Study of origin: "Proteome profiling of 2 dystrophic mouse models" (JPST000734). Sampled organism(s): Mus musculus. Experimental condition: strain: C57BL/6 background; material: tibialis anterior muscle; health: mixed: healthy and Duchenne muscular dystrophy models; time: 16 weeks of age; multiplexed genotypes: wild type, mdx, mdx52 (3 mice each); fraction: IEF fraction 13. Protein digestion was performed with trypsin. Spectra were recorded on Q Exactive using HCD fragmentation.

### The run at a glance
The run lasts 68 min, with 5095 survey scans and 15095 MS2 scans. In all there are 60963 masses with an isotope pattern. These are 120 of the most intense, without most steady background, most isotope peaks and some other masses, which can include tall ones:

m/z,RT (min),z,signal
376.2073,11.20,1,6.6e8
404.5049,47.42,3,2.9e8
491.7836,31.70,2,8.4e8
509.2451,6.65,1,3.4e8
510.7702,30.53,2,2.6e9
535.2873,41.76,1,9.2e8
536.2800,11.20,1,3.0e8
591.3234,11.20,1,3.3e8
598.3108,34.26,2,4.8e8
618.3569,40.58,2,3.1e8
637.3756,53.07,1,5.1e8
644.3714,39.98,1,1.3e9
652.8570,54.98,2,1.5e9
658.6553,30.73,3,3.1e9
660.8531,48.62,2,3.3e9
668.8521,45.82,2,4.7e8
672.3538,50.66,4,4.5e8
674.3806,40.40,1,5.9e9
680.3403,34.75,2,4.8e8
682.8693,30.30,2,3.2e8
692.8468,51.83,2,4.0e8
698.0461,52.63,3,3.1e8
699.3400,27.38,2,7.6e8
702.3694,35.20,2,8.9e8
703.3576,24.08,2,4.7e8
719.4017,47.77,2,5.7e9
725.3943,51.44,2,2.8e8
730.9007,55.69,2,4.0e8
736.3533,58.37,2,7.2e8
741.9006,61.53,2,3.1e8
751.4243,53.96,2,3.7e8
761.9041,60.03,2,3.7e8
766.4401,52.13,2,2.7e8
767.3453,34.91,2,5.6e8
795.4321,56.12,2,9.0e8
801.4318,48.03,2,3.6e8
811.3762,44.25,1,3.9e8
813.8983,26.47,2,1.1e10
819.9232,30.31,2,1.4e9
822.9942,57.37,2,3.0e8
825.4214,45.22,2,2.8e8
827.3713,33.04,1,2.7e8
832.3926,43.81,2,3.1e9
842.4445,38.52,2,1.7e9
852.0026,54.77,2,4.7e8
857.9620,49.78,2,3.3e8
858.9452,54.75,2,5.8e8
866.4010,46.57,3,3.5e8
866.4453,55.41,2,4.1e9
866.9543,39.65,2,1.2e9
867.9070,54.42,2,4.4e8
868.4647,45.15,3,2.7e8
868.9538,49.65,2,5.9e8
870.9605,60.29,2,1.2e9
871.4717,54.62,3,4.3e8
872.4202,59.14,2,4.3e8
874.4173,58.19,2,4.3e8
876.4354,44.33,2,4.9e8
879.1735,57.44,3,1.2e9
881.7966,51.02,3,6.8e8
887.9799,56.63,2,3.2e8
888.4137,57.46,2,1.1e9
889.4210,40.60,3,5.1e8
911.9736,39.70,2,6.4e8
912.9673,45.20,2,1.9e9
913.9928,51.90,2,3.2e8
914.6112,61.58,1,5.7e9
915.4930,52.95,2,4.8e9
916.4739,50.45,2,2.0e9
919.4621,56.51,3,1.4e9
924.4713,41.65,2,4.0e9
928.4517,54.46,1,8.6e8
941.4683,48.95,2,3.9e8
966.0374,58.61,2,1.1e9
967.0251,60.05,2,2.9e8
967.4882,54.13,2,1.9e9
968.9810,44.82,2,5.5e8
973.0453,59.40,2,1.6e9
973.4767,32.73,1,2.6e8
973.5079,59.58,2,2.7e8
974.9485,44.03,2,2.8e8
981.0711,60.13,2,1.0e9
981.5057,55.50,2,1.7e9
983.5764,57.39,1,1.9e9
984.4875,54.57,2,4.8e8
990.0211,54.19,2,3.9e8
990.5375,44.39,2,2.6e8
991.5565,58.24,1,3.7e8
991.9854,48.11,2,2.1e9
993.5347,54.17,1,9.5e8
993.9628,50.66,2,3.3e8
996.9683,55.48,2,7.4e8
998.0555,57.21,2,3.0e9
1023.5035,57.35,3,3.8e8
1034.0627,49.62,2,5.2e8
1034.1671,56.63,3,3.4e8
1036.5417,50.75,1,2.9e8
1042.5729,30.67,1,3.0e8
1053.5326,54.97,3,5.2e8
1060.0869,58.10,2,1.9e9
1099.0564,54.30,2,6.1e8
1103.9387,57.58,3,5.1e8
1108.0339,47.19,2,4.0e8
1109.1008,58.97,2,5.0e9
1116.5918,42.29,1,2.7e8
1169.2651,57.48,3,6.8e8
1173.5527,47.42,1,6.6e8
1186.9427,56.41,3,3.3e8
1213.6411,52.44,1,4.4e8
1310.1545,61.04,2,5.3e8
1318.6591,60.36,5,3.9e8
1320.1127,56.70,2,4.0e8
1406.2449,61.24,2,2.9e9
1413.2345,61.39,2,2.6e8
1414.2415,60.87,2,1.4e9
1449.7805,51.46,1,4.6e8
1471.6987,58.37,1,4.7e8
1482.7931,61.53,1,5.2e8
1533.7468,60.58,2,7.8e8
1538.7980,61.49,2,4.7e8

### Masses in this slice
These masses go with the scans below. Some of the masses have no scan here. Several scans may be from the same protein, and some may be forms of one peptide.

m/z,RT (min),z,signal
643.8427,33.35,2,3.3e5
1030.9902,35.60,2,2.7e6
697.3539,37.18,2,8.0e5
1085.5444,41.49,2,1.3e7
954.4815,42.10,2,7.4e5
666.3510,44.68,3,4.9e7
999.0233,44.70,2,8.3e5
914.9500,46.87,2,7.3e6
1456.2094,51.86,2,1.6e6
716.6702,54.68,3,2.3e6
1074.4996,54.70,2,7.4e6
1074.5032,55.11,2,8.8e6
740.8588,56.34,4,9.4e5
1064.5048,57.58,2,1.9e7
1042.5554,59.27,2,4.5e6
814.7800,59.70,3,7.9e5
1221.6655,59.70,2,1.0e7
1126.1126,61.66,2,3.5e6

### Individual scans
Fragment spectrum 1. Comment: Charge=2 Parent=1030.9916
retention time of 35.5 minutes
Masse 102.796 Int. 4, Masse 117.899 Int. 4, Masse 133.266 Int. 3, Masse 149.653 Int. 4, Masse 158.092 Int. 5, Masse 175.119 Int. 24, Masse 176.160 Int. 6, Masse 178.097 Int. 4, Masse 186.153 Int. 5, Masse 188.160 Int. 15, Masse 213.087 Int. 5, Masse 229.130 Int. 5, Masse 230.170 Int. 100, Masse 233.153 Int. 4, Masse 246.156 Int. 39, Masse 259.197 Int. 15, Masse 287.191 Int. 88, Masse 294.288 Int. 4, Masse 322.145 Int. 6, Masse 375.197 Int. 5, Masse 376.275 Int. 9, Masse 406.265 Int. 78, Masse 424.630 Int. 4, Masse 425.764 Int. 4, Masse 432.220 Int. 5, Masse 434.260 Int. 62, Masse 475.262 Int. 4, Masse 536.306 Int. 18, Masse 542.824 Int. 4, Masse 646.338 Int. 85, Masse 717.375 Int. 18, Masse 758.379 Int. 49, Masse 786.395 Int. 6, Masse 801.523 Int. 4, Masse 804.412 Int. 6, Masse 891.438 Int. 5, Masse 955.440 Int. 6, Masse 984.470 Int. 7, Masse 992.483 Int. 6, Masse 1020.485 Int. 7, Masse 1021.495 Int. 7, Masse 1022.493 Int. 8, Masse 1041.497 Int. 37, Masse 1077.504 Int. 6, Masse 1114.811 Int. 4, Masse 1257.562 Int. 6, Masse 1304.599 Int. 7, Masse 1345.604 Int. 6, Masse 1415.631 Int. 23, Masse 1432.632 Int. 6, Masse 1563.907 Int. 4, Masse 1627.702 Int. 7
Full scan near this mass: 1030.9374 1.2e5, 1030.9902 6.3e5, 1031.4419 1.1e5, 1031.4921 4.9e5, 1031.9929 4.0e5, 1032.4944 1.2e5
Labelled peaks: y1 +R = 175.119; y2 +A = 246.156; y3 +E = 375.197; y4 +G = 432.220; y7 +PTQ = 758.379; y9 +PE = 984.470; y10 +G = 1041.497; y12 +SE = 1257.562; y14 +AS = 1415.631; y16 +PD = 1627.702; b1 +[TMT6plex]-G = 287.191; b2 +F = 434.260; b4 +PD = 646.338; b5 +A = 717.375; b6 +S = 804.412; b7 +S = 891.438; b8 +E = 1020.485; b9 +G = 1077.504; y1-NH3 = 158.092; y2-NH3 = 229.130; b6-H2O = 786.395; a1 = 259.197; a2 = 406.265; a8 = 992.483; int PD = 213.087; cleaved tag = 230.170; b8 13C = 1021.495; b8 13C2 = 1022.493
What it could be:
* [TMT6plex]-GFPDASSEGPEPTQGEAR | 99%
Source protein: Caveolae-associated protein 1 (Cavin1, O54724)

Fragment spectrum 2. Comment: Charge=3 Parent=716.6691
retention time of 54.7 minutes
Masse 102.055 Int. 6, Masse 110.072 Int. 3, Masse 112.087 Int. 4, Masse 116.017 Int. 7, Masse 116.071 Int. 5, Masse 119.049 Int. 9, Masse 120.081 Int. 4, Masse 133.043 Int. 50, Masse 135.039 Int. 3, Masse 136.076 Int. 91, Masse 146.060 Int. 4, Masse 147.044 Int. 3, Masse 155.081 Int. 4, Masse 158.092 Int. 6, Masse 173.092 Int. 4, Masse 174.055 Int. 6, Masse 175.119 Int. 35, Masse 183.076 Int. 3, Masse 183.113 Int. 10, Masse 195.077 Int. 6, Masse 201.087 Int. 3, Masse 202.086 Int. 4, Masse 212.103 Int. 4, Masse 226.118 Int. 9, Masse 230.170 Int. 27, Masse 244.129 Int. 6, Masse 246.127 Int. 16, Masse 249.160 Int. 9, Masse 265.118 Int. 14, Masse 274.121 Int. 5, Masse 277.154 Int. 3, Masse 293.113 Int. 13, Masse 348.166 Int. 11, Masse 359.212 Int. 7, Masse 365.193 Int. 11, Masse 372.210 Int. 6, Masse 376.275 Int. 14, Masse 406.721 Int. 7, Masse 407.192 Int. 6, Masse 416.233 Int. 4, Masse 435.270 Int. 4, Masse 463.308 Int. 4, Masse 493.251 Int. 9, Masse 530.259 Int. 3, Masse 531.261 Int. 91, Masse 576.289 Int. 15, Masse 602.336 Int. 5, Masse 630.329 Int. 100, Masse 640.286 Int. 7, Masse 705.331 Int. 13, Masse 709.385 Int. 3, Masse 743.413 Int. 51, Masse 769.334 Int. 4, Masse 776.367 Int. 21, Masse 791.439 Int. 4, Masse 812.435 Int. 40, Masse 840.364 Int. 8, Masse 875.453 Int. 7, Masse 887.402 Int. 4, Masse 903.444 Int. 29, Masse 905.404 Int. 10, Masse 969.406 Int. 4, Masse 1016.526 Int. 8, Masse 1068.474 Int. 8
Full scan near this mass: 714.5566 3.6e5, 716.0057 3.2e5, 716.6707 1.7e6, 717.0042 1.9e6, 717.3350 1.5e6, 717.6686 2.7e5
Labelled peaks: y1 +R = 175.119; y2 +W[Trp->Kynurenin] = 365.193; y3 +Q = 493.251; y4 +M[Oxidation] = 640.286; y5 +E = 769.334; y6 +A = 840.364; y7 +E = 969.406; b1 +[TMT6plex]-E = 359.212; b2 +G = 416.233; b3 +D = 531.261; b4 +V = 630.329; b5 +L = 743.413; b6 +C[Carbamidomethyl] = 903.444; b7 +I = 1016.526; y1-NH3 = 158.092; y2-NH3 = 348.166; y4-CH4SO = 576.289; y5-CH4SO = 705.331; y6-CH4SO = 776.367; y7-CH4SO = 905.404; y8-CH4SO = 1068.474; a4 = 602.336; a6 = 875.453; int EA-CO = 173.092; int EA-H2O = 183.076; int EA = 201.087; int LC[Carbamidomethyl]-CO = 246.127; int IY-CO = 249.160; int YE-CO = 265.118; int LC[Carbamidomethyl] = 274.121; int IY = 277.154; int YE = 293.113; imm(E) = 102.055; imm(R-NH3) = 112.087; imm(C(cam)) = 133.043; imm(Y) = 136.076; cleaved tag = 230.170
What it could be:
* [TMT6plex]-EGDVLC[Carbamidomethyl]IYEAEM[Oxidation]QW[Trp->Kynurenin]R | 90%
Source protein: NADH dehydrogenase [ubiquinone] 1 beta subcomplex subunit 10 (Ndufb10, Q9DCS9)

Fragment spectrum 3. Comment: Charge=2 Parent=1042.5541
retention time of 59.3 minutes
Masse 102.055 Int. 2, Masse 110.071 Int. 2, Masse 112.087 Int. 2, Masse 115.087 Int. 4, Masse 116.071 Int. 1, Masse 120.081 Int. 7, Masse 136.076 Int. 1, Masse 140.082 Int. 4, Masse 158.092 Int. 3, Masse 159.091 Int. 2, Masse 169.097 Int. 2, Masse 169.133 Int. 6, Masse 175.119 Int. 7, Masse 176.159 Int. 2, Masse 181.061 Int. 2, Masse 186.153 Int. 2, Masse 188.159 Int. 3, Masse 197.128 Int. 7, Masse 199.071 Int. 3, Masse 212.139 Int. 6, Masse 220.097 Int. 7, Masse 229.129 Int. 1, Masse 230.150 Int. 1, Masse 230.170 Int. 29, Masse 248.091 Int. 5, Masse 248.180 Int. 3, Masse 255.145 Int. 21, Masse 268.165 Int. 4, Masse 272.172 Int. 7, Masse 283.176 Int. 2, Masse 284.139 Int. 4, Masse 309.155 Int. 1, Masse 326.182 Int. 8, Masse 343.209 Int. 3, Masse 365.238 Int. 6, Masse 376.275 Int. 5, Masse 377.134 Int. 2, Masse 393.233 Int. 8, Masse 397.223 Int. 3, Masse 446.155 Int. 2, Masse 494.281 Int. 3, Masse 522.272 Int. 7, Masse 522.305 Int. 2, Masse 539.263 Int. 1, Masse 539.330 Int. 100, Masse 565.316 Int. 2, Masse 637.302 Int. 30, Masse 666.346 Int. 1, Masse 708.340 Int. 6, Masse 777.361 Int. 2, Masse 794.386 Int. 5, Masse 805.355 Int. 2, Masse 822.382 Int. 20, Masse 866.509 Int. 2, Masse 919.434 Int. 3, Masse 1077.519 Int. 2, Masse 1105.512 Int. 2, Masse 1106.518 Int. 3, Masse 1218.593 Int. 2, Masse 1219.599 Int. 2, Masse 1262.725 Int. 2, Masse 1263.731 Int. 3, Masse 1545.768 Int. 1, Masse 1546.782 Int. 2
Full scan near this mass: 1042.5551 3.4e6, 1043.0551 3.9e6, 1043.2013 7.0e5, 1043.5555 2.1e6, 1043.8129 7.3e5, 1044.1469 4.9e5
Labelled peaks: y1 +R = 175.119; y2 +P = 272.172; y3 +A = 343.209; y5 +PV = 539.330; y8 +LVD = 866.509; y11 +PWL = 1262.725; b1 +[TMT6plex]-Y = 393.233; b2 +E = 522.272; b3 +D = 637.302; b4 +A = 708.340; b5 +N = 822.382; b6 +P = 919.434; b7 +W = 1105.512; b8 +L = 1218.593; b11 +LVD = 1545.768; y1-NH3 = 158.092; y2-NH3 = 255.145; y3-NH3 = 326.182; y5-NH3 = 522.305; b5-NH3 = 805.355; a1 = 365.238; a2 = 494.281; a5 = 794.386; a7 = 1077.519; int AP = 169.097; int PV-CO = 169.133; int PV = 197.128; int PVA = 268.165; int PW = 284.139; int PWL = 397.223; imm(E) = 102.055; imm(R-NH3) = 112.087; imm(Y) = 136.076; imm(W) = 159.091; cleaved tag = 230.170; b7 13C = 1106.518; b8 13C = 1219.599; y11 13C = 1263.731; b11 13C = 1546.782
What it could be:
* [TMT6plex]-YEDANPWLLVDPVAPR | 99%
Source protein: Multiple inositol polyphosphate phosphatase 1 (Minpp1, Q9Z2L6)

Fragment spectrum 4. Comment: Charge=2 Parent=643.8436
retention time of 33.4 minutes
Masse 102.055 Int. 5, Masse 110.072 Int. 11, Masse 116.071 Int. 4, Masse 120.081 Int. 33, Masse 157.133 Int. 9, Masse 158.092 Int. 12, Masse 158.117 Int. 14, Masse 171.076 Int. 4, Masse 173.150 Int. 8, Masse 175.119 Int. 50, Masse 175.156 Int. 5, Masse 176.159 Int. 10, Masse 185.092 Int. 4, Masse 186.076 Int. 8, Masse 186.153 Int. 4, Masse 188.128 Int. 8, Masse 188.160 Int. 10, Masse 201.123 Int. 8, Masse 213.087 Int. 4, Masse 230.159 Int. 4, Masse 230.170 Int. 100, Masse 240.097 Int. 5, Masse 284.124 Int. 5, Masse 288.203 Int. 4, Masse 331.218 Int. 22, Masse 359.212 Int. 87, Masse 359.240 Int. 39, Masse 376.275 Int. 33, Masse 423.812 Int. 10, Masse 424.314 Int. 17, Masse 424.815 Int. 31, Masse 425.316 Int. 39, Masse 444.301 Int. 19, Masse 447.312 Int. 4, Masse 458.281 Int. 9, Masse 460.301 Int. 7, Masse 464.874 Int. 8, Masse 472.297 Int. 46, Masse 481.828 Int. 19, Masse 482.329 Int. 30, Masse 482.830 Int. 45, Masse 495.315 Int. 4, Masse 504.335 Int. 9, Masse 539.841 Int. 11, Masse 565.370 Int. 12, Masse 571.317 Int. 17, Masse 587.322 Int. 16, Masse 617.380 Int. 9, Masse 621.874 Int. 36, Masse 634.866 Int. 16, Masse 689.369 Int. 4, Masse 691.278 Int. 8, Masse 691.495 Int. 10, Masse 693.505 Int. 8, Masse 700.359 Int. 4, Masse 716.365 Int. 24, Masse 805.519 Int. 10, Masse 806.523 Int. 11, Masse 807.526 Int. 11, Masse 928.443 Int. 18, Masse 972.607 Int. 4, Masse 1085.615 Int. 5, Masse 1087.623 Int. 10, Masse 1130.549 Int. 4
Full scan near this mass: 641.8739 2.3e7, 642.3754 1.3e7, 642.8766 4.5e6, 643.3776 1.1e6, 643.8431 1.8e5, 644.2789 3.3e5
Labelled peaks: y1 +R = 175.119; y2 +L = 288.203; y3 +A = 359.240; y5 +PD = 571.317; y6 +E = 700.359; b1 +[TMT6plex]-E = 359.212; b2 +V = 458.281; b3 +E = 587.322; b4 +E = 716.365; b6 +PD = 928.443; y1-NH3 = 158.092; a1 = 331.218; int PDA = 284.124; imm(E) = 102.055; cleaved tag = 230.170
What it could be:
* [TMT6plex]-EVEEPDALR | 90%
Source protein: Rab11 family-interacting protein 3 (Rab11fip3, Q8CHD8)

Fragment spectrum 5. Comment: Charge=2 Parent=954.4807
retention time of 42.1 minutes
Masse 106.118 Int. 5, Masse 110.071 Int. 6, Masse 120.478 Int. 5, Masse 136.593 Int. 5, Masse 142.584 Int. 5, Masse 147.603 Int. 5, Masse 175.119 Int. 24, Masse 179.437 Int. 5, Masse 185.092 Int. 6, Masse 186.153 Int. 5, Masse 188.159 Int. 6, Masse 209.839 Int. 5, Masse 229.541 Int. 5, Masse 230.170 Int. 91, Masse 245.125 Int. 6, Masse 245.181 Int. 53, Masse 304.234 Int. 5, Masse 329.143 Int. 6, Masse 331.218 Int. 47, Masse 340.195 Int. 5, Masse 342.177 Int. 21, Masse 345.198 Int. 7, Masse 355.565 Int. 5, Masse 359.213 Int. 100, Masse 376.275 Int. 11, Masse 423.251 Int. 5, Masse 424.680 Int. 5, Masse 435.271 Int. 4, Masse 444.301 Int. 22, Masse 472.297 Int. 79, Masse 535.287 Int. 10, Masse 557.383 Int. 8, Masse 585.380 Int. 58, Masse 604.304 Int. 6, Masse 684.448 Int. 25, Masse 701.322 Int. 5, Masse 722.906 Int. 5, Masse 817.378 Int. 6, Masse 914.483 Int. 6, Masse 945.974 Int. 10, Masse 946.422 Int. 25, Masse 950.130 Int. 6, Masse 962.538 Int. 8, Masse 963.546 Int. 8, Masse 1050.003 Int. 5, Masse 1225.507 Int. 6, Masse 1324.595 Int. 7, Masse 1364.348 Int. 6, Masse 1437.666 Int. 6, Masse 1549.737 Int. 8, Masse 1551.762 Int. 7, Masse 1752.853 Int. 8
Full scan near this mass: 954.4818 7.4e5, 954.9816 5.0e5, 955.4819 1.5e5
Labelled peaks: y1 +R = 175.119; y7 = 817.378; y8 +E = 946.422; b1 +[TMT6plex]-E = 359.213; b2 +I = 472.297; b3 +I = 585.380; b4 +V = 684.448; b6 +YD = 962.538; y2-NH3 = 245.125; y3-NH3 = 342.177; a1 = 331.218; a2 = 444.301; a3 = 557.383; precursor-NH3 2+ = 945.974; int PS = 185.092; cleaved tag = 230.170; b6 13C = 963.546
What it could be:
* [TMT6plex]-EIIVYDENTNEPSR | 99%
Source protein: Dual specificity protein phosphatase 10 (Dusp10, Q9ESS0)

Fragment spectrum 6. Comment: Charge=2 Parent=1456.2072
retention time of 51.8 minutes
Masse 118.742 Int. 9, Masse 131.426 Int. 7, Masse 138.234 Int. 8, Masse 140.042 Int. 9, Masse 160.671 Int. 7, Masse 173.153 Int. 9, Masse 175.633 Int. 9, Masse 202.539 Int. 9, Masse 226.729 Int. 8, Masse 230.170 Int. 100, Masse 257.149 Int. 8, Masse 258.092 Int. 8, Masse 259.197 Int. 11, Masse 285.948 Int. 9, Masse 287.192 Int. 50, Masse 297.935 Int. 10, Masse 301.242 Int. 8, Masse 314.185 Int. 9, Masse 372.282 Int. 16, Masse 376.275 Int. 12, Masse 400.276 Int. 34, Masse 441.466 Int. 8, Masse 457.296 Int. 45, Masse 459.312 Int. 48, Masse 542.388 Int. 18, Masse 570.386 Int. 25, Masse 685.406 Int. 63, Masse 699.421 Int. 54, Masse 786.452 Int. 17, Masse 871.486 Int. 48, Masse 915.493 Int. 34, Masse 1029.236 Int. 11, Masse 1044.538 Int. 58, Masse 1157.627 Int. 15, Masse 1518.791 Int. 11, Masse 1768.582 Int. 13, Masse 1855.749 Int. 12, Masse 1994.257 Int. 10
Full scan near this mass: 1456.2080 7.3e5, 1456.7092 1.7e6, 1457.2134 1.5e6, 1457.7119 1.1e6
Labelled peaks: y1 +K[TMT6plex] = 376.275; b1 +[TMT6plex]-G = 287.192; b2 +L = 400.276; b3 +G = 457.296; b4 +L = 570.386; b5 +E = 699.421; b6 +S = 786.452; b7 +E = 915.493; b8 +E = 1044.538; b9 +L = 1157.627; y2-CH4SO = 459.312; y4-CH4SO = 685.406; y5-CH4SO = 871.486; a1 = 259.197; a2 = 372.282; a4 = 542.388; cleaved tag = 230.170
What it could be:
* [TMT6plex]-GLGLESEELPSQM[Oxidation]SSADWPEM[Oxidation]K[TMT6plex] | 90%
Source protein: Alpha-methylacyl-CoA racemase (Amacr, O09174)

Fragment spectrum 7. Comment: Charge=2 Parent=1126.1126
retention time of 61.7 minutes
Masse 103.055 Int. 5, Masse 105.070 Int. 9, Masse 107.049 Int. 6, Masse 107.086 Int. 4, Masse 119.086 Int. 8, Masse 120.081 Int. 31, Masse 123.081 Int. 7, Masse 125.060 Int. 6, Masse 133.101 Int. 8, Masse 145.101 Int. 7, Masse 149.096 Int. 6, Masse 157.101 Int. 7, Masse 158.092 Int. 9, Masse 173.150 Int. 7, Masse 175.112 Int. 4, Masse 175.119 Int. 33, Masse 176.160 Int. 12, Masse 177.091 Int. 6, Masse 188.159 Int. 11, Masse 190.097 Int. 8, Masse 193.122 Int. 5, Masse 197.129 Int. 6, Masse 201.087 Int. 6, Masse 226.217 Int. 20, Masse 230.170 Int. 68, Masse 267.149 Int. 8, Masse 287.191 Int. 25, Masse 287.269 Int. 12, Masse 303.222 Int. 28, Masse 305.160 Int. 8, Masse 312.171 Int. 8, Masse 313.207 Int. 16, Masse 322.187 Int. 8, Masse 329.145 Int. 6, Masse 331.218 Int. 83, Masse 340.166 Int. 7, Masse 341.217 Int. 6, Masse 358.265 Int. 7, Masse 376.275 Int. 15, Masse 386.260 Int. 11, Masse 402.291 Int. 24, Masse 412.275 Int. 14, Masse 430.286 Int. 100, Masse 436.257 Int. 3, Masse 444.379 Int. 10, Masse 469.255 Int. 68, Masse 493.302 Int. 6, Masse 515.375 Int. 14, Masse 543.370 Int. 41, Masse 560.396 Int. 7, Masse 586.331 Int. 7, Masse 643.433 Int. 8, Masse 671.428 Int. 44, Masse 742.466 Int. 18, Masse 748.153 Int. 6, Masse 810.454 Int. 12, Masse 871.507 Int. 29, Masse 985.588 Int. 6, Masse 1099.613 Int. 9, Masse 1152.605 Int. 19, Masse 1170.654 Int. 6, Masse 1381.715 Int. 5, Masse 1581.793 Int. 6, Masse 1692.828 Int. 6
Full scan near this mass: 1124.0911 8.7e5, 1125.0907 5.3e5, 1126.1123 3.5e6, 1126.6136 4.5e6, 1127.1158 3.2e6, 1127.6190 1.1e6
Labelled peaks: y1 +R = 175.119; y2 +F = 322.187; y3 +F = 469.255; y6 +LID = 810.454; y10 = 1152.605; b1 +[TMT6plex]-T = 331.218; b2 +V = 430.286; b3 +I = 543.370; b4 +Q = 671.428; b5 +A = 742.466; b6 +E = 871.507; b8 +ID = 1099.613; b9 +A = 1170.654; y1-NH3 = 158.092; y2-NH3 = 305.160; b2-H2O = 412.275; a1 = 303.222; a2 = 402.291; a3 = 515.375; a4 = 643.433; int AE = 201.087; int QAE = 329.145; int VIQ = 341.217; imm(F) = 120.081; cleaved tag = 230.170
What it could be:
* [TMT6plex]-TVIQAEIDAAAELIDFFR | 99%
Source protein: Delta-1-pyrroline-5-carboxylate dehydrogenase, mitochondrial (Aldh4a1, Q8CHT0)

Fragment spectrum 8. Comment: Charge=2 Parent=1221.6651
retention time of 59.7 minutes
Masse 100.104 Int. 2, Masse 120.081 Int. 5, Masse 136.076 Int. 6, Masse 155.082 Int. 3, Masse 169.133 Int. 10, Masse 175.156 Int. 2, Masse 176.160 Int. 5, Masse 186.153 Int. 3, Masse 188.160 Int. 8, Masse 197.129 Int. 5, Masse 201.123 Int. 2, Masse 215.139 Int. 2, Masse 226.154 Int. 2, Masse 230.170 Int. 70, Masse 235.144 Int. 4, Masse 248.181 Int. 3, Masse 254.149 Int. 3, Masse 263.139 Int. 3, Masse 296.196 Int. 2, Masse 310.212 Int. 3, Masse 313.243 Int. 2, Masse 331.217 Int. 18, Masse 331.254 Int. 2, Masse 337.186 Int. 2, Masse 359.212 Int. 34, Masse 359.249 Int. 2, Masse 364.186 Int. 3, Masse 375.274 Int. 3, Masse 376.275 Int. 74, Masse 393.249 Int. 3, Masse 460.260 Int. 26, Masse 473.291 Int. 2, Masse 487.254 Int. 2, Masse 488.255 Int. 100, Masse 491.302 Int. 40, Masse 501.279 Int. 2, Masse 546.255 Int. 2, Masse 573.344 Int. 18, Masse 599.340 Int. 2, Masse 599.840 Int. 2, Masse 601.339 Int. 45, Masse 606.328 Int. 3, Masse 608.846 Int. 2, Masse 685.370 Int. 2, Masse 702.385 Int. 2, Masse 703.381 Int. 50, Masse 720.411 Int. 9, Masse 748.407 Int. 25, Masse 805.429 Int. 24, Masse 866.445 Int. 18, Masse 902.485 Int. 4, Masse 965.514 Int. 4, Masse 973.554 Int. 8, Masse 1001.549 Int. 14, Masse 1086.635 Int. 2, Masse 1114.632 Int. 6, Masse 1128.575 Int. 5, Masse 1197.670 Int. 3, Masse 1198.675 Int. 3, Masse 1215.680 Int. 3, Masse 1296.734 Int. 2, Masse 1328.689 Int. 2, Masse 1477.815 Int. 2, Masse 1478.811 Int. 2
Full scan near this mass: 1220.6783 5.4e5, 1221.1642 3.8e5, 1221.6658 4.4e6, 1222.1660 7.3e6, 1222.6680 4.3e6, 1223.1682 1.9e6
Labelled peaks: y1 +K[TMT6plex] = 376.275; y2 +D = 491.302; y3 +D = 606.328; y4 +P = 703.381; y5 +Y = 866.445; y6 +V = 965.514; y7 +Y = 1128.575; y9 +TV = 1328.689; b1 +[TMT6plex]-E = 359.212; b2 +E = 488.255; b3 +I = 601.339; b4 +F = 748.407; b5 +G = 805.429; b6 +P = 902.485; b7 +V = 1001.549; b8 +L = 1114.632; b9 +T = 1215.680; b11 +VY = 1477.815; y1-NH3 = 359.249; y2-H2O = 473.291; y4-H2O = 685.370; b9-H2O = 1197.670; b10-H2O = 1296.734; a1 = 331.217; a2 = 460.260; a3 = 573.344; a4 = 720.411; a7 = 973.554; a8 = 1086.635; int GP = 155.082; int PV-CO = 169.133; int PV = 197.129; int TV = 201.123; int LT = 215.139; int VY-CO = 235.144; int GPV = 254.149; int VY = 263.139; int PVL = 310.212; int TVY = 364.186; imm(F) = 120.081; imm(Y) = 136.076; cleaved tag = 230.170; b9-H2O 13C = 1198.675; b11 13C = 1478.811
What it could be:
* [TMT6plex]-EEIFGPVLTVYVYPDDK[TMT6plex] | 99%
Source protein: Delta-1-pyrroline-5-carboxylate dehydrogenase, mitochondrial (Aldh4a1, Q8CHT0)

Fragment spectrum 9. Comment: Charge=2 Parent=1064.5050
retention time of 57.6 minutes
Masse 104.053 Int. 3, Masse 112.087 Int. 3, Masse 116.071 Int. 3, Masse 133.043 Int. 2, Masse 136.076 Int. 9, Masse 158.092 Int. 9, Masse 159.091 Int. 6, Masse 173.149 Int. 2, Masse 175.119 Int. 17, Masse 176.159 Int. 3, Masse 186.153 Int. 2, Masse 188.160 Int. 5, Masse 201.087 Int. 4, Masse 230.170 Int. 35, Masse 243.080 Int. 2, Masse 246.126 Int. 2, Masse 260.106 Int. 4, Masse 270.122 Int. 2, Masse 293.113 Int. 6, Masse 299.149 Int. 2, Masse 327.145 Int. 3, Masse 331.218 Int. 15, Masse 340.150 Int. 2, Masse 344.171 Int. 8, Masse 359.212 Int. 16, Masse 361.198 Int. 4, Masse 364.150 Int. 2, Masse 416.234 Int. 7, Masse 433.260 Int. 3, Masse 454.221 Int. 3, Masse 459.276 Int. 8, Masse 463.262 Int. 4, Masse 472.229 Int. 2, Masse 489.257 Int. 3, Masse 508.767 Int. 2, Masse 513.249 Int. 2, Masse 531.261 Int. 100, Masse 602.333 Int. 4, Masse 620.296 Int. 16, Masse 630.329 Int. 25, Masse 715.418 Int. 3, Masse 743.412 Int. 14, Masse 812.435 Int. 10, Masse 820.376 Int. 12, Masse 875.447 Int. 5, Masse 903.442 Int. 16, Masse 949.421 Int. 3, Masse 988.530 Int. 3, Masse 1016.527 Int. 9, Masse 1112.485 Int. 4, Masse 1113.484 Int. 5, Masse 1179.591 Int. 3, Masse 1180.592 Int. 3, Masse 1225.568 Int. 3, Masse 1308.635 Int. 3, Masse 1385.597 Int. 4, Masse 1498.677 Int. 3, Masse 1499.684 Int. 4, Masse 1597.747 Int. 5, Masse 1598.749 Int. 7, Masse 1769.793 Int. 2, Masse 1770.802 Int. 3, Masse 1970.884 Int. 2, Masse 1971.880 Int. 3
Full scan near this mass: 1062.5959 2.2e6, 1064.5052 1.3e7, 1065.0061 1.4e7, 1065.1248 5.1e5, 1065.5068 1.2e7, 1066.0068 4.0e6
Against scan 2, the neutral mass is about 19.99 Da lighter. Shared peaks include scan 2's b1, b2, b3, b4, b5, b6, b7 and y1. Shifted by that mass: that scan's y4 to 620.296, y6 to 820.376, y7 to 949.421.
Labelled peaks: y1 +R = 175.119; y2 +W = 361.198; y3 +Q = 489.257; y4 +M = 620.296; y6 +AE = 820.376; y7 +E = 949.421; y8 +Y = 1112.485; y9 +I = 1225.568; y10 +C[Carbamidomethyl] = 1385.597; y11 +L = 1498.677; y12 +V = 1597.747; y14 +GD = 1769.793; b1 +[TMT6plex]-E = 359.212; b2 +G = 416.234; b3 +D = 531.261; b4 +V = 630.329; b5 +L = 743.412; b6 +C[Carbamidomethyl] = 903.442; b7 +I = 1016.527; b8 +Y = 1179.591; b9 +E = 1308.635; y1-NH3 = 158.092; y2-NH3 = 344.171; y3-NH3 = 472.229; b3-H2O = 513.249; a1 = 331.218; a4 = 602.333; a5 = 715.418; a6 = 875.447; a7 = 988.530; int EA = 201.087; int MQ = 260.106; int YE = 293.113; int YEA = 364.150; imm(M) = 104.053; imm(R-NH3) = 112.087; imm(C(cam)) = 133.043; imm(Y) = 136.076; imm(W) = 159.091; cleaved tag = 230.170; y8 13C = 1113.484; b8 13C = 1180.592; y11 13C = 1499.684; y12 13C = 1598.749; y14 13C = 1770.802
What it could be:
* [TMT6plex]-EGDVLC[Carbamidomethyl]IYEAEMQWR | 99%
Source protein: NADH dehydrogenase [ubiquinone] 1 beta subcomplex subunit 10 (Ndufb10, Q9DCS9)

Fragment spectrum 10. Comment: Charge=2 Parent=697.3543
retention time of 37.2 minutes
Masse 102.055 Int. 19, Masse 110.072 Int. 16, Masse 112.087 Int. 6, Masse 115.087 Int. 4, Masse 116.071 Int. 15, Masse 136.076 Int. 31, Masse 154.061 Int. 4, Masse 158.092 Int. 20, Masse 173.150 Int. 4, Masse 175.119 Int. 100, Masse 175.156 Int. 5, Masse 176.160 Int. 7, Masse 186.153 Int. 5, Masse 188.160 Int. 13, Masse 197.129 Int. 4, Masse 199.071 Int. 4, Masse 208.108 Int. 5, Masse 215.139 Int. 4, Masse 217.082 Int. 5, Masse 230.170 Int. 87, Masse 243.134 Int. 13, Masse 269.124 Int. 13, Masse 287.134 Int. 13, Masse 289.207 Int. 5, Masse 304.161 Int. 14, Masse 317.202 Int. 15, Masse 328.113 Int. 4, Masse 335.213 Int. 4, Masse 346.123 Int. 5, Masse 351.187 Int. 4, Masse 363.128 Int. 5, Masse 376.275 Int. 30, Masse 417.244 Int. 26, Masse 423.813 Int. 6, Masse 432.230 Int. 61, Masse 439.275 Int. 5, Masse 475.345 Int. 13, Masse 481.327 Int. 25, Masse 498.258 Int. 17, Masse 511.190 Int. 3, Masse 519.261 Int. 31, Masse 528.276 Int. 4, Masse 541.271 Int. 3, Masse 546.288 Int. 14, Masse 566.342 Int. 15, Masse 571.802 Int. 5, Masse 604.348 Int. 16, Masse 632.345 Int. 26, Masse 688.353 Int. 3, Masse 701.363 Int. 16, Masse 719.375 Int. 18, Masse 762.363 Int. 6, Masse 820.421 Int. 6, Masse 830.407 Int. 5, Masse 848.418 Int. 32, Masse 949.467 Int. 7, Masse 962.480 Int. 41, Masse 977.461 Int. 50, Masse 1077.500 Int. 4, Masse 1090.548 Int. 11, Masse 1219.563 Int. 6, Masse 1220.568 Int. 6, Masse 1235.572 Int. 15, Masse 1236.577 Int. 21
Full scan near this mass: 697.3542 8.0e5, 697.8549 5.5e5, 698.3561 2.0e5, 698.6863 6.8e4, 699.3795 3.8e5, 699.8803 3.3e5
Labelled peaks: y1 +R = 175.119; y2 +E = 304.161; y3 +L = 417.244; y4 +E = 546.288; y6 +SE = 762.363; y8 +SI = 962.480; y9 +D = 1077.500; b1 +[TMT6plex]-S = 317.202; b2 +D = 432.230; b3 +S = 519.261; b4 +I = 632.345; b5 +S = 719.375; b6 +E = 848.418; b7 +E = 977.461; b8 +L = 1090.548; y1-NH3 = 158.092; y2-NH3 = 287.134; y4-H2O = 528.276; b5-H2O = 701.363; b6-H2O = 830.407; a1 = 289.207; a4 = 604.348; a6 = 820.421; a7 = 949.467; precursor-H2O 2+ = 688.353; int SE-H2O = 199.071; int EL-CO = 215.139; int SE = 217.082; int EL = 243.134; int SEE-H2O = 328.113; int SEE = 346.123; imm(E) = 102.055; imm(R-NH3) = 112.087; cleaved tag = 230.170
What it could be:
* [TMT6plex]-SDSISEELER | 99%
Source protein: KAT8 regulatory NSL complex subunit 1 (Kansl1, Q80TG1)

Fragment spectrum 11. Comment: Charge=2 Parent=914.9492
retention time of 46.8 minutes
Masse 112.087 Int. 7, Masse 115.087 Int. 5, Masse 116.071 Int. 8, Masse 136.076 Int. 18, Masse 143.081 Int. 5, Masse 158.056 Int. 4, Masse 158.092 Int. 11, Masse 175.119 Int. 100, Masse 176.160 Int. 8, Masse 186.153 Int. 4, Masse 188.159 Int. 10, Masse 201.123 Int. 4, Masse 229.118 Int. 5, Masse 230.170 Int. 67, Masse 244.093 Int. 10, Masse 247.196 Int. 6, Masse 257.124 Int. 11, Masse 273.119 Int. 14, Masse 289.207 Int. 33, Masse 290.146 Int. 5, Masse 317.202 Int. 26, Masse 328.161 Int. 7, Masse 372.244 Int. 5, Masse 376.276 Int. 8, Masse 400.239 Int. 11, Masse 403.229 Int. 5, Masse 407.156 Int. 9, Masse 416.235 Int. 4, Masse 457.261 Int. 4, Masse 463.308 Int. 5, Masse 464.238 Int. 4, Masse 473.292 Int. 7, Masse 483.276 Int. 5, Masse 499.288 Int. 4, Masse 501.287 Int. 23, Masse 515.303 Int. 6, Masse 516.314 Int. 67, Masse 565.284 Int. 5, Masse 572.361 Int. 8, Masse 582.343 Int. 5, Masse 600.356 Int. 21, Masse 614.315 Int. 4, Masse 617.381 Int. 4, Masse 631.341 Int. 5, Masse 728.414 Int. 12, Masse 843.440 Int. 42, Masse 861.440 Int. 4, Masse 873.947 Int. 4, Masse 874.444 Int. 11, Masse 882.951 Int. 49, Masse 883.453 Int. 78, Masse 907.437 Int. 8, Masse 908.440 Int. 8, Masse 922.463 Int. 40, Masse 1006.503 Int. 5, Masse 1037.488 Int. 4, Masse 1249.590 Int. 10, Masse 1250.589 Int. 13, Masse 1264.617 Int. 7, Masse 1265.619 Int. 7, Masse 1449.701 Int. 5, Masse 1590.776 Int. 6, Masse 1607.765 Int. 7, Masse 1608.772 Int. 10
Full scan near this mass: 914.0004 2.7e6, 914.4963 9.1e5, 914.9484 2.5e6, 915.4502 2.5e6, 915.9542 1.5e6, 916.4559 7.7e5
Labelled peaks: y1 +R = 175.119; y2 +D = 290.146; y3 +I = 403.229; y4 +L = 516.314; y5 +D = 631.341; y7 +YQ = 922.463; y8 +D = 1037.488; y10 +VQ = 1264.617; b1 +[TMT6plex]-S = 317.202; b2 +M[Oxidation] = 464.238; b3 +T = 565.284; b6 +VQD = 907.437; y1-NH3 = 158.092; y2-NH3 = 273.119; y4-NH3 = 499.288; y5-NH3 = 614.315; b2-CH4SO = 400.239; b3-CH4SO = 501.287; b4-CH4SO = 600.356; b5-CH4SO = 728.414; b6-CH4SO = 843.440; b7-CH4SO = 1006.503; b9-CH4SO = 1249.590; b12-CH4SO = 1590.776; a1 = 289.207; precursor-CH4SO 2+ = 882.951; int QDY = 407.156; imm(R-NH3) = 112.087; imm(Y) = 136.076; cleaved tag = 230.170; precursor-CH4SO 2+ 13C = 883.453; b6 13C = 908.440; b9-CH4SO 13C = 1250.589; y10 13C = 1265.619
What it could be:
* [TMT6plex]-SM[Oxidation]TVQDYQDLIDR | 99%
Source protein: Arginyl-tRNA--protein transferase 1 (Ate1, Q9Z2A5)

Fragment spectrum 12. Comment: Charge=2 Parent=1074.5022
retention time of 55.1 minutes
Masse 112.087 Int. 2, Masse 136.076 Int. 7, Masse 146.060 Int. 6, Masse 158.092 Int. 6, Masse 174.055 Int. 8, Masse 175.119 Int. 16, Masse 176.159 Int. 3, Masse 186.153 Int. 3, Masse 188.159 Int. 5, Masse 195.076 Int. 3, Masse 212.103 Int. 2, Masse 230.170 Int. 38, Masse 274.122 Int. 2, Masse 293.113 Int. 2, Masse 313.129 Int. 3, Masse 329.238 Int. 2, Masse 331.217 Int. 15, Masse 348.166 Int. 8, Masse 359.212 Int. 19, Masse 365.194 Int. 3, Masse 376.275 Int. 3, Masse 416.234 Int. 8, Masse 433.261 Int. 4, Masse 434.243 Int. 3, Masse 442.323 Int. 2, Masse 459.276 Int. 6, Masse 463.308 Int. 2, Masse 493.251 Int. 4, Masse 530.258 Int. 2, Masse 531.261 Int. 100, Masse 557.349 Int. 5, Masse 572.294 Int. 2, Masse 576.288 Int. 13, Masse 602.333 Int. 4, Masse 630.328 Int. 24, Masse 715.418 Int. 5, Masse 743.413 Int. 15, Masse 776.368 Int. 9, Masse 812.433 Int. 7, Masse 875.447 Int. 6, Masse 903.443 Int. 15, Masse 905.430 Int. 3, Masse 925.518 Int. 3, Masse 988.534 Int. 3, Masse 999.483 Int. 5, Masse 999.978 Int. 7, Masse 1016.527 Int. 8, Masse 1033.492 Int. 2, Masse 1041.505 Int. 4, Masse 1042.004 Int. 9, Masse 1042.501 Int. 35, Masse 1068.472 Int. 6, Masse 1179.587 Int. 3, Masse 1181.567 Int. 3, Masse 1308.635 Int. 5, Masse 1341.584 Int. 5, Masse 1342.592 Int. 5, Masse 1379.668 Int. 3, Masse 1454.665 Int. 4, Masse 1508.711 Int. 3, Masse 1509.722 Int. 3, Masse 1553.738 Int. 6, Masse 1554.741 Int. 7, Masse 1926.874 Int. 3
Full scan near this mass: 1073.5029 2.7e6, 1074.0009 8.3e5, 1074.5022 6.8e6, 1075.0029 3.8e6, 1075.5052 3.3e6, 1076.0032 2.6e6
The same neutral mass as scan 2, at another charge and at about the same time. The peaks in common include scan 2's b3, b4, b5, b6, b7, y1, y2 and y3.
Labelled peaks: y1 +R = 175.119; y2 +W[Trp->Kynurenin] = 365.194; y3 +Q = 493.251; b1 +[TMT6plex]-E = 359.212; b2 +G = 416.234; b3 +D = 531.261; b4 +V = 630.328; b5 +L = 743.413; b6 +C[Carbamidomethyl] = 903.443; b7 +I = 1016.527; b8 +Y = 1179.587; b9 +E = 1308.635; b10 +A = 1379.668; b11 +E = 1508.711; y1-NH3 = 158.092; y2-NH3 = 348.166; y4-CH4SO = 576.288; y6-CH4SO = 776.368; y8-CH4SO = 1068.472; y10-CH4SO = 1341.584; y11-CH4SO = 1454.665; y12-CH4SO = 1553.738; a1 = 331.217; a4 = 602.333; a5 = 715.418; a6 = 875.447; a7 = 988.534; precursor-CH4SO 2+ = 1042.501; int LC[Carbamidomethyl] = 274.122; int YE = 293.113; imm(R-NH3) = 112.087; imm(Y) = 136.076; cleaved tag = 230.170; y10-CH4SO 13C = 1342.592; b11 13C = 1509.722; y12-CH4SO 13C = 1554.741
What it could be:
* [TMT6plex]-EGDVLC[Carbamidomethyl]IYEAEM[Oxidation]QW[Trp->Kynurenin]R | 90%
Source protein: NADH dehydrogenase [ubiquinone] 1 beta subcomplex subunit 10 (Ndufb10, Q9DCS9)

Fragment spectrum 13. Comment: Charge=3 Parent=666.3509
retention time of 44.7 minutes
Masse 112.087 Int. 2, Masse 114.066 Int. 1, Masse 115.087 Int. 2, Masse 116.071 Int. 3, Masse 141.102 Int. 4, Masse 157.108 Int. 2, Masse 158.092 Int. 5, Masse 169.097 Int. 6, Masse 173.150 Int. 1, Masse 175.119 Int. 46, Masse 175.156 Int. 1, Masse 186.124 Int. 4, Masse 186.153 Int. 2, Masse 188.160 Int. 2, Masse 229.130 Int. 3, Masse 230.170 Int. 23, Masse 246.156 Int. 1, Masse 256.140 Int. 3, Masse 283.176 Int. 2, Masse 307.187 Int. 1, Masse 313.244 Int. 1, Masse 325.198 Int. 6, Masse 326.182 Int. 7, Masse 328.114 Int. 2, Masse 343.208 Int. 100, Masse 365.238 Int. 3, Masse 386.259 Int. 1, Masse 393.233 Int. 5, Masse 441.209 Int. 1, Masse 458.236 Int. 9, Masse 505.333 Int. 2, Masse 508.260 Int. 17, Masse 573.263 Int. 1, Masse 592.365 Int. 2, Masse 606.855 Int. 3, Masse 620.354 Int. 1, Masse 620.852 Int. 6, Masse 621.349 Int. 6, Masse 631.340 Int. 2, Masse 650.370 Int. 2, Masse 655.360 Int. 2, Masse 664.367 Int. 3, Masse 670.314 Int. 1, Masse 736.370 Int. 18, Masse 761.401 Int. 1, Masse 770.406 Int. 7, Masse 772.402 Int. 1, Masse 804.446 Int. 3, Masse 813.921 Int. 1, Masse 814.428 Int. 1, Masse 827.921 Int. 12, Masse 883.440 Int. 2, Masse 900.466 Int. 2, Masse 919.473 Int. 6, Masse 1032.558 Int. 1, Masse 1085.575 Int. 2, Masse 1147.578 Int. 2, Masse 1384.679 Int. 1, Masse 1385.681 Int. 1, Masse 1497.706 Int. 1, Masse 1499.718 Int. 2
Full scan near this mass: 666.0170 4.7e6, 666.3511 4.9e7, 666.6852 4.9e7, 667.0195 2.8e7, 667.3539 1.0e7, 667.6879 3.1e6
Labelled peaks: y1 +R = 175.119; y2 +A = 246.156; y3 +P = 343.208; y4 +D = 458.236; y5 +D = 573.263; y6 +P = 670.314; y9 2+ +FK[TMT6plex]S = 631.340; b1 +[TMT6plex]-Y = 393.233; b2 +D = 508.260; b3 +L = 621.349; b4 +D = 736.370; b5 +F = 883.440; b6 2+ +K[TMT6plex] = 620.852; b7 2+ +S = 664.367; b9 2+ +PD = 770.406; b10 2+ +D = 827.921; y1-H2O = 157.108; y1-NH3 = 158.092; y2-NH3 = 229.130; y3-H2O = 325.198; y3-NH3 = 326.182; y4-NH3 = 441.209; b7-H2O 2+ = 655.360; b9-H2O 2+ = 761.401; a1 = 365.238; int PA-CO = 141.102; int PA = 169.097; int PDD = 328.114; int FK[TMT6plex] = 505.333; int FK[TMT6plex]S = 592.365; imm(R-NH3) = 112.087; cleaved tag = 230.170
What it could be:
* [TMT6plex]-YDLDFK[TMT6plex]SPDDPAR | 99%
Source protein: Beta-enolase (Eno3, P21550)

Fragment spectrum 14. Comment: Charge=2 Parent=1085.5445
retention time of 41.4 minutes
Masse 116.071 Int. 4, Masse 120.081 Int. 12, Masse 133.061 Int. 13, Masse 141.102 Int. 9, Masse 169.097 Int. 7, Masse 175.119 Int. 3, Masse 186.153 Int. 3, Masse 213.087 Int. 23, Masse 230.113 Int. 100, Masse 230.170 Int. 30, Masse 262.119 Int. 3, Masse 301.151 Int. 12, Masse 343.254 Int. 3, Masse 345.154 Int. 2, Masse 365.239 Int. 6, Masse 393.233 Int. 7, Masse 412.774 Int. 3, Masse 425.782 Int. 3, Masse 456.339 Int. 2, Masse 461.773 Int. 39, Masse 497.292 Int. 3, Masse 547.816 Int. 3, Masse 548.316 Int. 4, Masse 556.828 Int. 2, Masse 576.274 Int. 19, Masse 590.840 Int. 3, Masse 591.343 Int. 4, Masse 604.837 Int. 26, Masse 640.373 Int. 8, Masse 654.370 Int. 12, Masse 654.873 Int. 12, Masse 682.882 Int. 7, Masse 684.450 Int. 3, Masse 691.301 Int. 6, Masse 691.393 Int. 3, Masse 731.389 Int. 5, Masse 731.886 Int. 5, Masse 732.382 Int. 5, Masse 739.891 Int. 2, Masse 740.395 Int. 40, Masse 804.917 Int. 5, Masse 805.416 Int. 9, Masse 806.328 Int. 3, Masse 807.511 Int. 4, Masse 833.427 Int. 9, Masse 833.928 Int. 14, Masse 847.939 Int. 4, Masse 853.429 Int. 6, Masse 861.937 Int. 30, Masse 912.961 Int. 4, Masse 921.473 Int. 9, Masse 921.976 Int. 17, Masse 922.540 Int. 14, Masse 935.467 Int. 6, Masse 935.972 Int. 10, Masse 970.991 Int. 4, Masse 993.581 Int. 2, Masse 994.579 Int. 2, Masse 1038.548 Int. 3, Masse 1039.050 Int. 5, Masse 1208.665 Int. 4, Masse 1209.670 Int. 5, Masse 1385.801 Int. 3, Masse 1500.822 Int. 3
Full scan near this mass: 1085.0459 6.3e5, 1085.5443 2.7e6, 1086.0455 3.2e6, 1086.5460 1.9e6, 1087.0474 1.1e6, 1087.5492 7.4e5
Labelled peaks: y1 +N = 133.061; y2 +P = 230.113; y3 +A = 301.151; y7 = 691.301; y8 +D = 806.328; b1 +[TMT6plex]-Y = 393.233; b3 +GK[TMT6plex] = 807.511; b4 +D = 922.540; b5 +A = 993.581; b7 +TN = 1208.665; b8 2+ +V = 654.370; b9 2+ +G = 682.882; b10 2+ +D = 740.395; b11 2+ +E = 804.917; b12 2+ +G = 833.427; b13 2+ +G = 861.937; b14 2+ +F = 935.467; b15 2+ +A = 970.991; y2-NH3 = 213.087; b10-H2O 2+ = 731.389; b10-NH3 2+ = 731.886; b13-NH3 2+ = 853.429; a1 = 365.239; int AP-CO = 141.102; int AP = 169.097; int GGF = 262.119; imm(F) = 120.081; cleaved tag = 230.170; b8 2+ 13C = 654.873; b10-NH3 2+ 13C = 732.382; b11 2+ 13C = 805.416; b12 2+ 13C = 833.928; b14 2+ 13C = 935.972; b5 13C = 994.579; b7 13C = 1209.670
What it could be:
* [TMT6plex]-YGK[TMT6plex]DATNVGDEGGFAPN | 99%
Source protein: Beta-enolase (Eno3, P21550) (or a close relative)

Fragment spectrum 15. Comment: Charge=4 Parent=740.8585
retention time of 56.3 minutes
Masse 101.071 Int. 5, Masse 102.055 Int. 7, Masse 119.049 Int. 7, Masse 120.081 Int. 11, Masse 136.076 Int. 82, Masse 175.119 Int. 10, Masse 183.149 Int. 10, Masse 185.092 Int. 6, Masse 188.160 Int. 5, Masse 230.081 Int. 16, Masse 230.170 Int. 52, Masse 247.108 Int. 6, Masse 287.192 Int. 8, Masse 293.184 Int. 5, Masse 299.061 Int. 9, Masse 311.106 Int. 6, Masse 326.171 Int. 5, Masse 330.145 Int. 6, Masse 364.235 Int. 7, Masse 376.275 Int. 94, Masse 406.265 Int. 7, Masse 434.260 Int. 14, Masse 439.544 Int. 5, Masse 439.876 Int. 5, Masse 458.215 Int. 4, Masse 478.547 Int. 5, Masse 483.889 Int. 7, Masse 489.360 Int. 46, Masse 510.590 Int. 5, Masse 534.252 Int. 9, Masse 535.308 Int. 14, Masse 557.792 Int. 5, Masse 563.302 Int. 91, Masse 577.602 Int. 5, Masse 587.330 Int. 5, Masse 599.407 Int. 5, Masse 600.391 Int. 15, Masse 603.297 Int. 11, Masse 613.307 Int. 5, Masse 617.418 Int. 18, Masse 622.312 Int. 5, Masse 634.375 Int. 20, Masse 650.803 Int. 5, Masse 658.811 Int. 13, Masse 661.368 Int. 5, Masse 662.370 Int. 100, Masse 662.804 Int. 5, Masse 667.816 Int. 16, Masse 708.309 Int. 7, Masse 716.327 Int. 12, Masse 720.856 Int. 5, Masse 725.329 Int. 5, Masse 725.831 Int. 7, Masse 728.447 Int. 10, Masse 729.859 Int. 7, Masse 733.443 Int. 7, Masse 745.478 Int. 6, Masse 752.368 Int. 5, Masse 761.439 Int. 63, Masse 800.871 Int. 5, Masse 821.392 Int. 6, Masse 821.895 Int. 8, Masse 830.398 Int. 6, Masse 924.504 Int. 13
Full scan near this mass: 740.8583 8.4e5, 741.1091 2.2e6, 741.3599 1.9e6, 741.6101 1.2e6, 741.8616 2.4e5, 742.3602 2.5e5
Labelled peaks: y1 +K[TMT6plex] = 376.275; y2 +L = 489.360; y3 +Q = 617.418; y4 +Q = 745.478; y8 2+ = 667.816; y9 2+ +D = 725.329; y11 2+ +PI = 830.398; b1 +[TMT6plex]-G = 287.192; b2 +F = 434.260; b3 +E = 563.302; b4 +V = 662.370; b5 +V = 761.439; b6 +Y = 924.504; y3-H2O = 599.407; y3-NH3 = 600.391; y4-NH3 = 728.447; y8-H2O 2+ = 658.811; y9-H2O 2+ = 716.327; y11-H2O 2+ = 821.392; a2 = 406.265; a3 = 535.308; a4 = 634.375; a5 = 733.443; int YM[Oxidation] = 311.106; int PID = 326.171; imm(Q) = 101.071; imm(E) = 102.055; imm(F) = 120.081; imm(Y) = 136.076; cleaved tag = 230.170; y9 2+ 13C = 725.831; y11-H2O 2+ 13C = 821.895
What it could be:
* [TMT6plex]-GFEVVYM[Oxidation]TEPIDEYC[Carbamidomethyl]VQQLK[TMT6plex] with a calcium ion in place of two protons (+37.947 Da); the site is not settled | 85%
Source protein: Heat shock protein HSP 90-beta (Hsp90ab1, P11499)

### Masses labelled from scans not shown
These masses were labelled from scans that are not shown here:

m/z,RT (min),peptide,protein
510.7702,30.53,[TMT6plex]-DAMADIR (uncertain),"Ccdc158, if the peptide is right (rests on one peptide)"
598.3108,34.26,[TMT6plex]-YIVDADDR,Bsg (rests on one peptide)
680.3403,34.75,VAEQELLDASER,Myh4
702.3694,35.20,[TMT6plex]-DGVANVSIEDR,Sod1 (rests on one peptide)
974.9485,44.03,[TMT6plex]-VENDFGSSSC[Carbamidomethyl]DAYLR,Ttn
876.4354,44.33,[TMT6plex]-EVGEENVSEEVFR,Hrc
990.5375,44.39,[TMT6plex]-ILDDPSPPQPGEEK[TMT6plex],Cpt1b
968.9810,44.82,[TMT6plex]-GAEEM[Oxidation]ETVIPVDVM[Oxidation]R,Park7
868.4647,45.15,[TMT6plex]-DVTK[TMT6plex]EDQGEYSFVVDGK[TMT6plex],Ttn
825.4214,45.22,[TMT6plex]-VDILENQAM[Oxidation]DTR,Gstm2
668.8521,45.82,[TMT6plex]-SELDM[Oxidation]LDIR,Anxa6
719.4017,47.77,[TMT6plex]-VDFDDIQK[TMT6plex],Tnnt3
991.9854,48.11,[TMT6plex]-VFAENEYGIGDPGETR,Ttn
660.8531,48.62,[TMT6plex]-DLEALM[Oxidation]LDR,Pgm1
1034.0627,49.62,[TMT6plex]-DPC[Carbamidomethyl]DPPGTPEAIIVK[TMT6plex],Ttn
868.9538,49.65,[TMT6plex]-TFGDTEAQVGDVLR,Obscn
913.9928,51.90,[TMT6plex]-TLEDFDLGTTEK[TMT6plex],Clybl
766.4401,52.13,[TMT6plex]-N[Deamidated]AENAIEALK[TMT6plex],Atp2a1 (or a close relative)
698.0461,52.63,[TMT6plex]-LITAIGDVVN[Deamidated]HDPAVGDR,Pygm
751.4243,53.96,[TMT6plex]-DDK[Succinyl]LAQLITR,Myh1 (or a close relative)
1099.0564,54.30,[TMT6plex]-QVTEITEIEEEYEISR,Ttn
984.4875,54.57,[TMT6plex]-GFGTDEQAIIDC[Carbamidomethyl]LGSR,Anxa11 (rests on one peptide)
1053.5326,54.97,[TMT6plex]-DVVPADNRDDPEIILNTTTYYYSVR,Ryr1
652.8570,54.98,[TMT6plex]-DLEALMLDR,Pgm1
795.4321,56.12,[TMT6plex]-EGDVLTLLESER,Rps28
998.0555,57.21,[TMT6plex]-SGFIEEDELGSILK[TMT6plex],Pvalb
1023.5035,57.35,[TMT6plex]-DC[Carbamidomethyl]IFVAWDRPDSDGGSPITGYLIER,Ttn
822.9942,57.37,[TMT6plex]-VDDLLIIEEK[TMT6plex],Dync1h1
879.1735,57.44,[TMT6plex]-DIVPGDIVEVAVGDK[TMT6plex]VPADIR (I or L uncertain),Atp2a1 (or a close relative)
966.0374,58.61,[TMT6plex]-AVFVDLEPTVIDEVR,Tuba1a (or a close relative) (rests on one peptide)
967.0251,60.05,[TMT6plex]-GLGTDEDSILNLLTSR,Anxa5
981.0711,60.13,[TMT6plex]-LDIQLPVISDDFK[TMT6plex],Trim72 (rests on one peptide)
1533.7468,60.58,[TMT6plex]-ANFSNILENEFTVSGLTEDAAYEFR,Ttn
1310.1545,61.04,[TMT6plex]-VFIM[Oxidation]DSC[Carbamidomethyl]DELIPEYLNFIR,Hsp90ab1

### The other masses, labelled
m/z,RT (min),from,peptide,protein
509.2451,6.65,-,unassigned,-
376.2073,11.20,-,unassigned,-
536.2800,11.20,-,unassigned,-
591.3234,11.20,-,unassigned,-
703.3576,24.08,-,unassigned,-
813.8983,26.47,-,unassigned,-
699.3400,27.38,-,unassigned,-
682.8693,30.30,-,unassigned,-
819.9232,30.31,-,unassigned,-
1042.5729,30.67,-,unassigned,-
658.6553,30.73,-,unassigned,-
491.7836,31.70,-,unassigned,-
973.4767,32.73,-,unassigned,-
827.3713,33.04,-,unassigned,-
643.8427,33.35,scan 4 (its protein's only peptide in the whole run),[TMT6plex]-EVEEPDALR,Rab11fip3 (rests on one peptide)
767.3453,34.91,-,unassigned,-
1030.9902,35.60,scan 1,[TMT6plex]-GFPDASSEGPEPTQGEAR,Cavin1
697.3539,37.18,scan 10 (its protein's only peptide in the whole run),[TMT6plex]-SDSISEELER,Kansl1 (rests on one peptide)
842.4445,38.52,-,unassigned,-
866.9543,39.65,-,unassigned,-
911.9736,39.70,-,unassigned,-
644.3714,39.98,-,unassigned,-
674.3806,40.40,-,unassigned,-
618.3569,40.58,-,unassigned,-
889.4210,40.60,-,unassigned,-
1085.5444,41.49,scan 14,[TMT6plex]-YGK[TMT6plex]DATNVGDEGGFAPN,Eno3 (or a close relative)
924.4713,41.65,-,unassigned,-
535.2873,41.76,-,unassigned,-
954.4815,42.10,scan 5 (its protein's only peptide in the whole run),[TMT6plex]-EIIVYDENTNEPSR,Dusp10 (rests on one peptide)
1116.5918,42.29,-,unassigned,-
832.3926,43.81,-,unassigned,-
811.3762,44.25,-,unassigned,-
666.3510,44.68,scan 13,[TMT6plex]-YDLDFK[TMT6plex]SPDDPAR,Eno3
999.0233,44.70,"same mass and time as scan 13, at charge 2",[TMT6plex]-YDLDFK[TMT6plex]SPDDPAR,Eno3
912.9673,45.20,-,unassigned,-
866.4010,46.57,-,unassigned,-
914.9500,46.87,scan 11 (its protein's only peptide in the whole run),[TMT6plex]-SM[Oxidation]TVQDYQDLIDR,Ate1 (rests on one peptide)
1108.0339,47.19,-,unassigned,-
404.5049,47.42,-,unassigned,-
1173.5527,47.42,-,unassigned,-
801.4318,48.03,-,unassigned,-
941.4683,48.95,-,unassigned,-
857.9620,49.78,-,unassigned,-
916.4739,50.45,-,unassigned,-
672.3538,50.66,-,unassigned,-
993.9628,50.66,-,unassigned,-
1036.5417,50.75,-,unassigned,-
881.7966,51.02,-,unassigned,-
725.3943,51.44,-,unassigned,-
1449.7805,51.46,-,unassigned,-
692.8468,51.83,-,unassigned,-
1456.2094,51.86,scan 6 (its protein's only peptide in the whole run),[TMT6plex]-GLGLESEELPSQM[Oxidation]SSADWPEM[Oxidation]K[TMT6plex],Amacr (rests on one peptide)
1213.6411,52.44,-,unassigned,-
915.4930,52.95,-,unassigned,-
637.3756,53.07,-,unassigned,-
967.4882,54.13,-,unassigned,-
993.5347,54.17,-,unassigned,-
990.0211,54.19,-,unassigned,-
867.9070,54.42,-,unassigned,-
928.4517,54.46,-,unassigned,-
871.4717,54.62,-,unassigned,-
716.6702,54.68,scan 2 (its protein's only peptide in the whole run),[TMT6plex]-EGDVLC[Carbamidomethyl]IYEAEM[Oxidation]QW[Trp->Kynurenin]R,Ndufb10 (rests on one peptide)
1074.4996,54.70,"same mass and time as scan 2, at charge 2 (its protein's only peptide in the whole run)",[TMT6plex]-EGDVLC[Carbamidomethyl]IYEAEM[Oxidation]QW[Trp->Kynurenin]R,Ndufb10 (rests on one peptide)
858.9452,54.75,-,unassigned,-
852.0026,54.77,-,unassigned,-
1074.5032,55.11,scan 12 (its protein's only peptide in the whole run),[TMT6plex]-EGDVLC[Carbamidomethyl]IYEAEM[Oxidation]QW[Trp->Kynurenin]R,Ndufb10 (rests on one peptide)
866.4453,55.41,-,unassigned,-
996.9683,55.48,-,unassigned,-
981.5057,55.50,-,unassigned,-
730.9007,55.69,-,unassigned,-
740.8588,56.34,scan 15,[TMT6plex]-GFEVVYM[Oxidation]TEPIDEYC[Carbamidomethyl]VQQLK[TMT6plex] with a calcium ion in place of two protons (+37.947 Da) (unlocalised),Hsp90ab1
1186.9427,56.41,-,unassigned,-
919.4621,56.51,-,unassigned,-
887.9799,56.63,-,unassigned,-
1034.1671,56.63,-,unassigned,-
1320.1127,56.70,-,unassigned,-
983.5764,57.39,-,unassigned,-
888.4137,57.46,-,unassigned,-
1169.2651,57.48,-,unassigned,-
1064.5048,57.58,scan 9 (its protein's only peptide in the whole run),[TMT6plex]-EGDVLC[Carbamidomethyl]IYEAEMQWR,Ndufb10 (rests on one peptide)
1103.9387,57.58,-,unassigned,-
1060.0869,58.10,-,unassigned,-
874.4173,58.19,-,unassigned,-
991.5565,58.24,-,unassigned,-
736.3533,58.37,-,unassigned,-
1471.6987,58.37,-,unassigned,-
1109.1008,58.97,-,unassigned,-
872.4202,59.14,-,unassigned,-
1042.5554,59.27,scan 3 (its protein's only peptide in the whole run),[TMT6plex]-YEDANPWLLVDPVAPR,Minpp1 (rests on one peptide)
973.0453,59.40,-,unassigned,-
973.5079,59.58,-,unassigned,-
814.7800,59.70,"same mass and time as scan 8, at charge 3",[TMT6plex]-EEIFGPVLTVYVYPDDK[TMT6plex],Aldh4a1
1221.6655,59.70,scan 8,[TMT6plex]-EEIFGPVLTVYVYPDDK[TMT6plex],Aldh4a1
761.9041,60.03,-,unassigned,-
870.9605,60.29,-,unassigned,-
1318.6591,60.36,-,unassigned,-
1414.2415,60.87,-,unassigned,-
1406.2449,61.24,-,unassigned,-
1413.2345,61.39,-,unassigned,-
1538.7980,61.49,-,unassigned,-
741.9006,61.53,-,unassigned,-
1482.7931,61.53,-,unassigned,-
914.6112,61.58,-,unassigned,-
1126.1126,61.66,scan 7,[TMT6plex]-TVIQAEIDAAAELIDFFR,Aldh4a1

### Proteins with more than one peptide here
- Scans 7 and 8: 2 peptides of Delta-1-pyrroline-5-carboxylate dehydrogenase, mitochondrial (Aldh4a1, Q8CHT0). These scans cover residues 153-170 and 445-461 of its 562 residues.
- Scans 13 and 14: 2 peptides of Beta-enolase (Eno3, P21550). These scans cover residues 200-216 and 257-269 of its 434 residues. 1 of the peptides could also come from a close relative.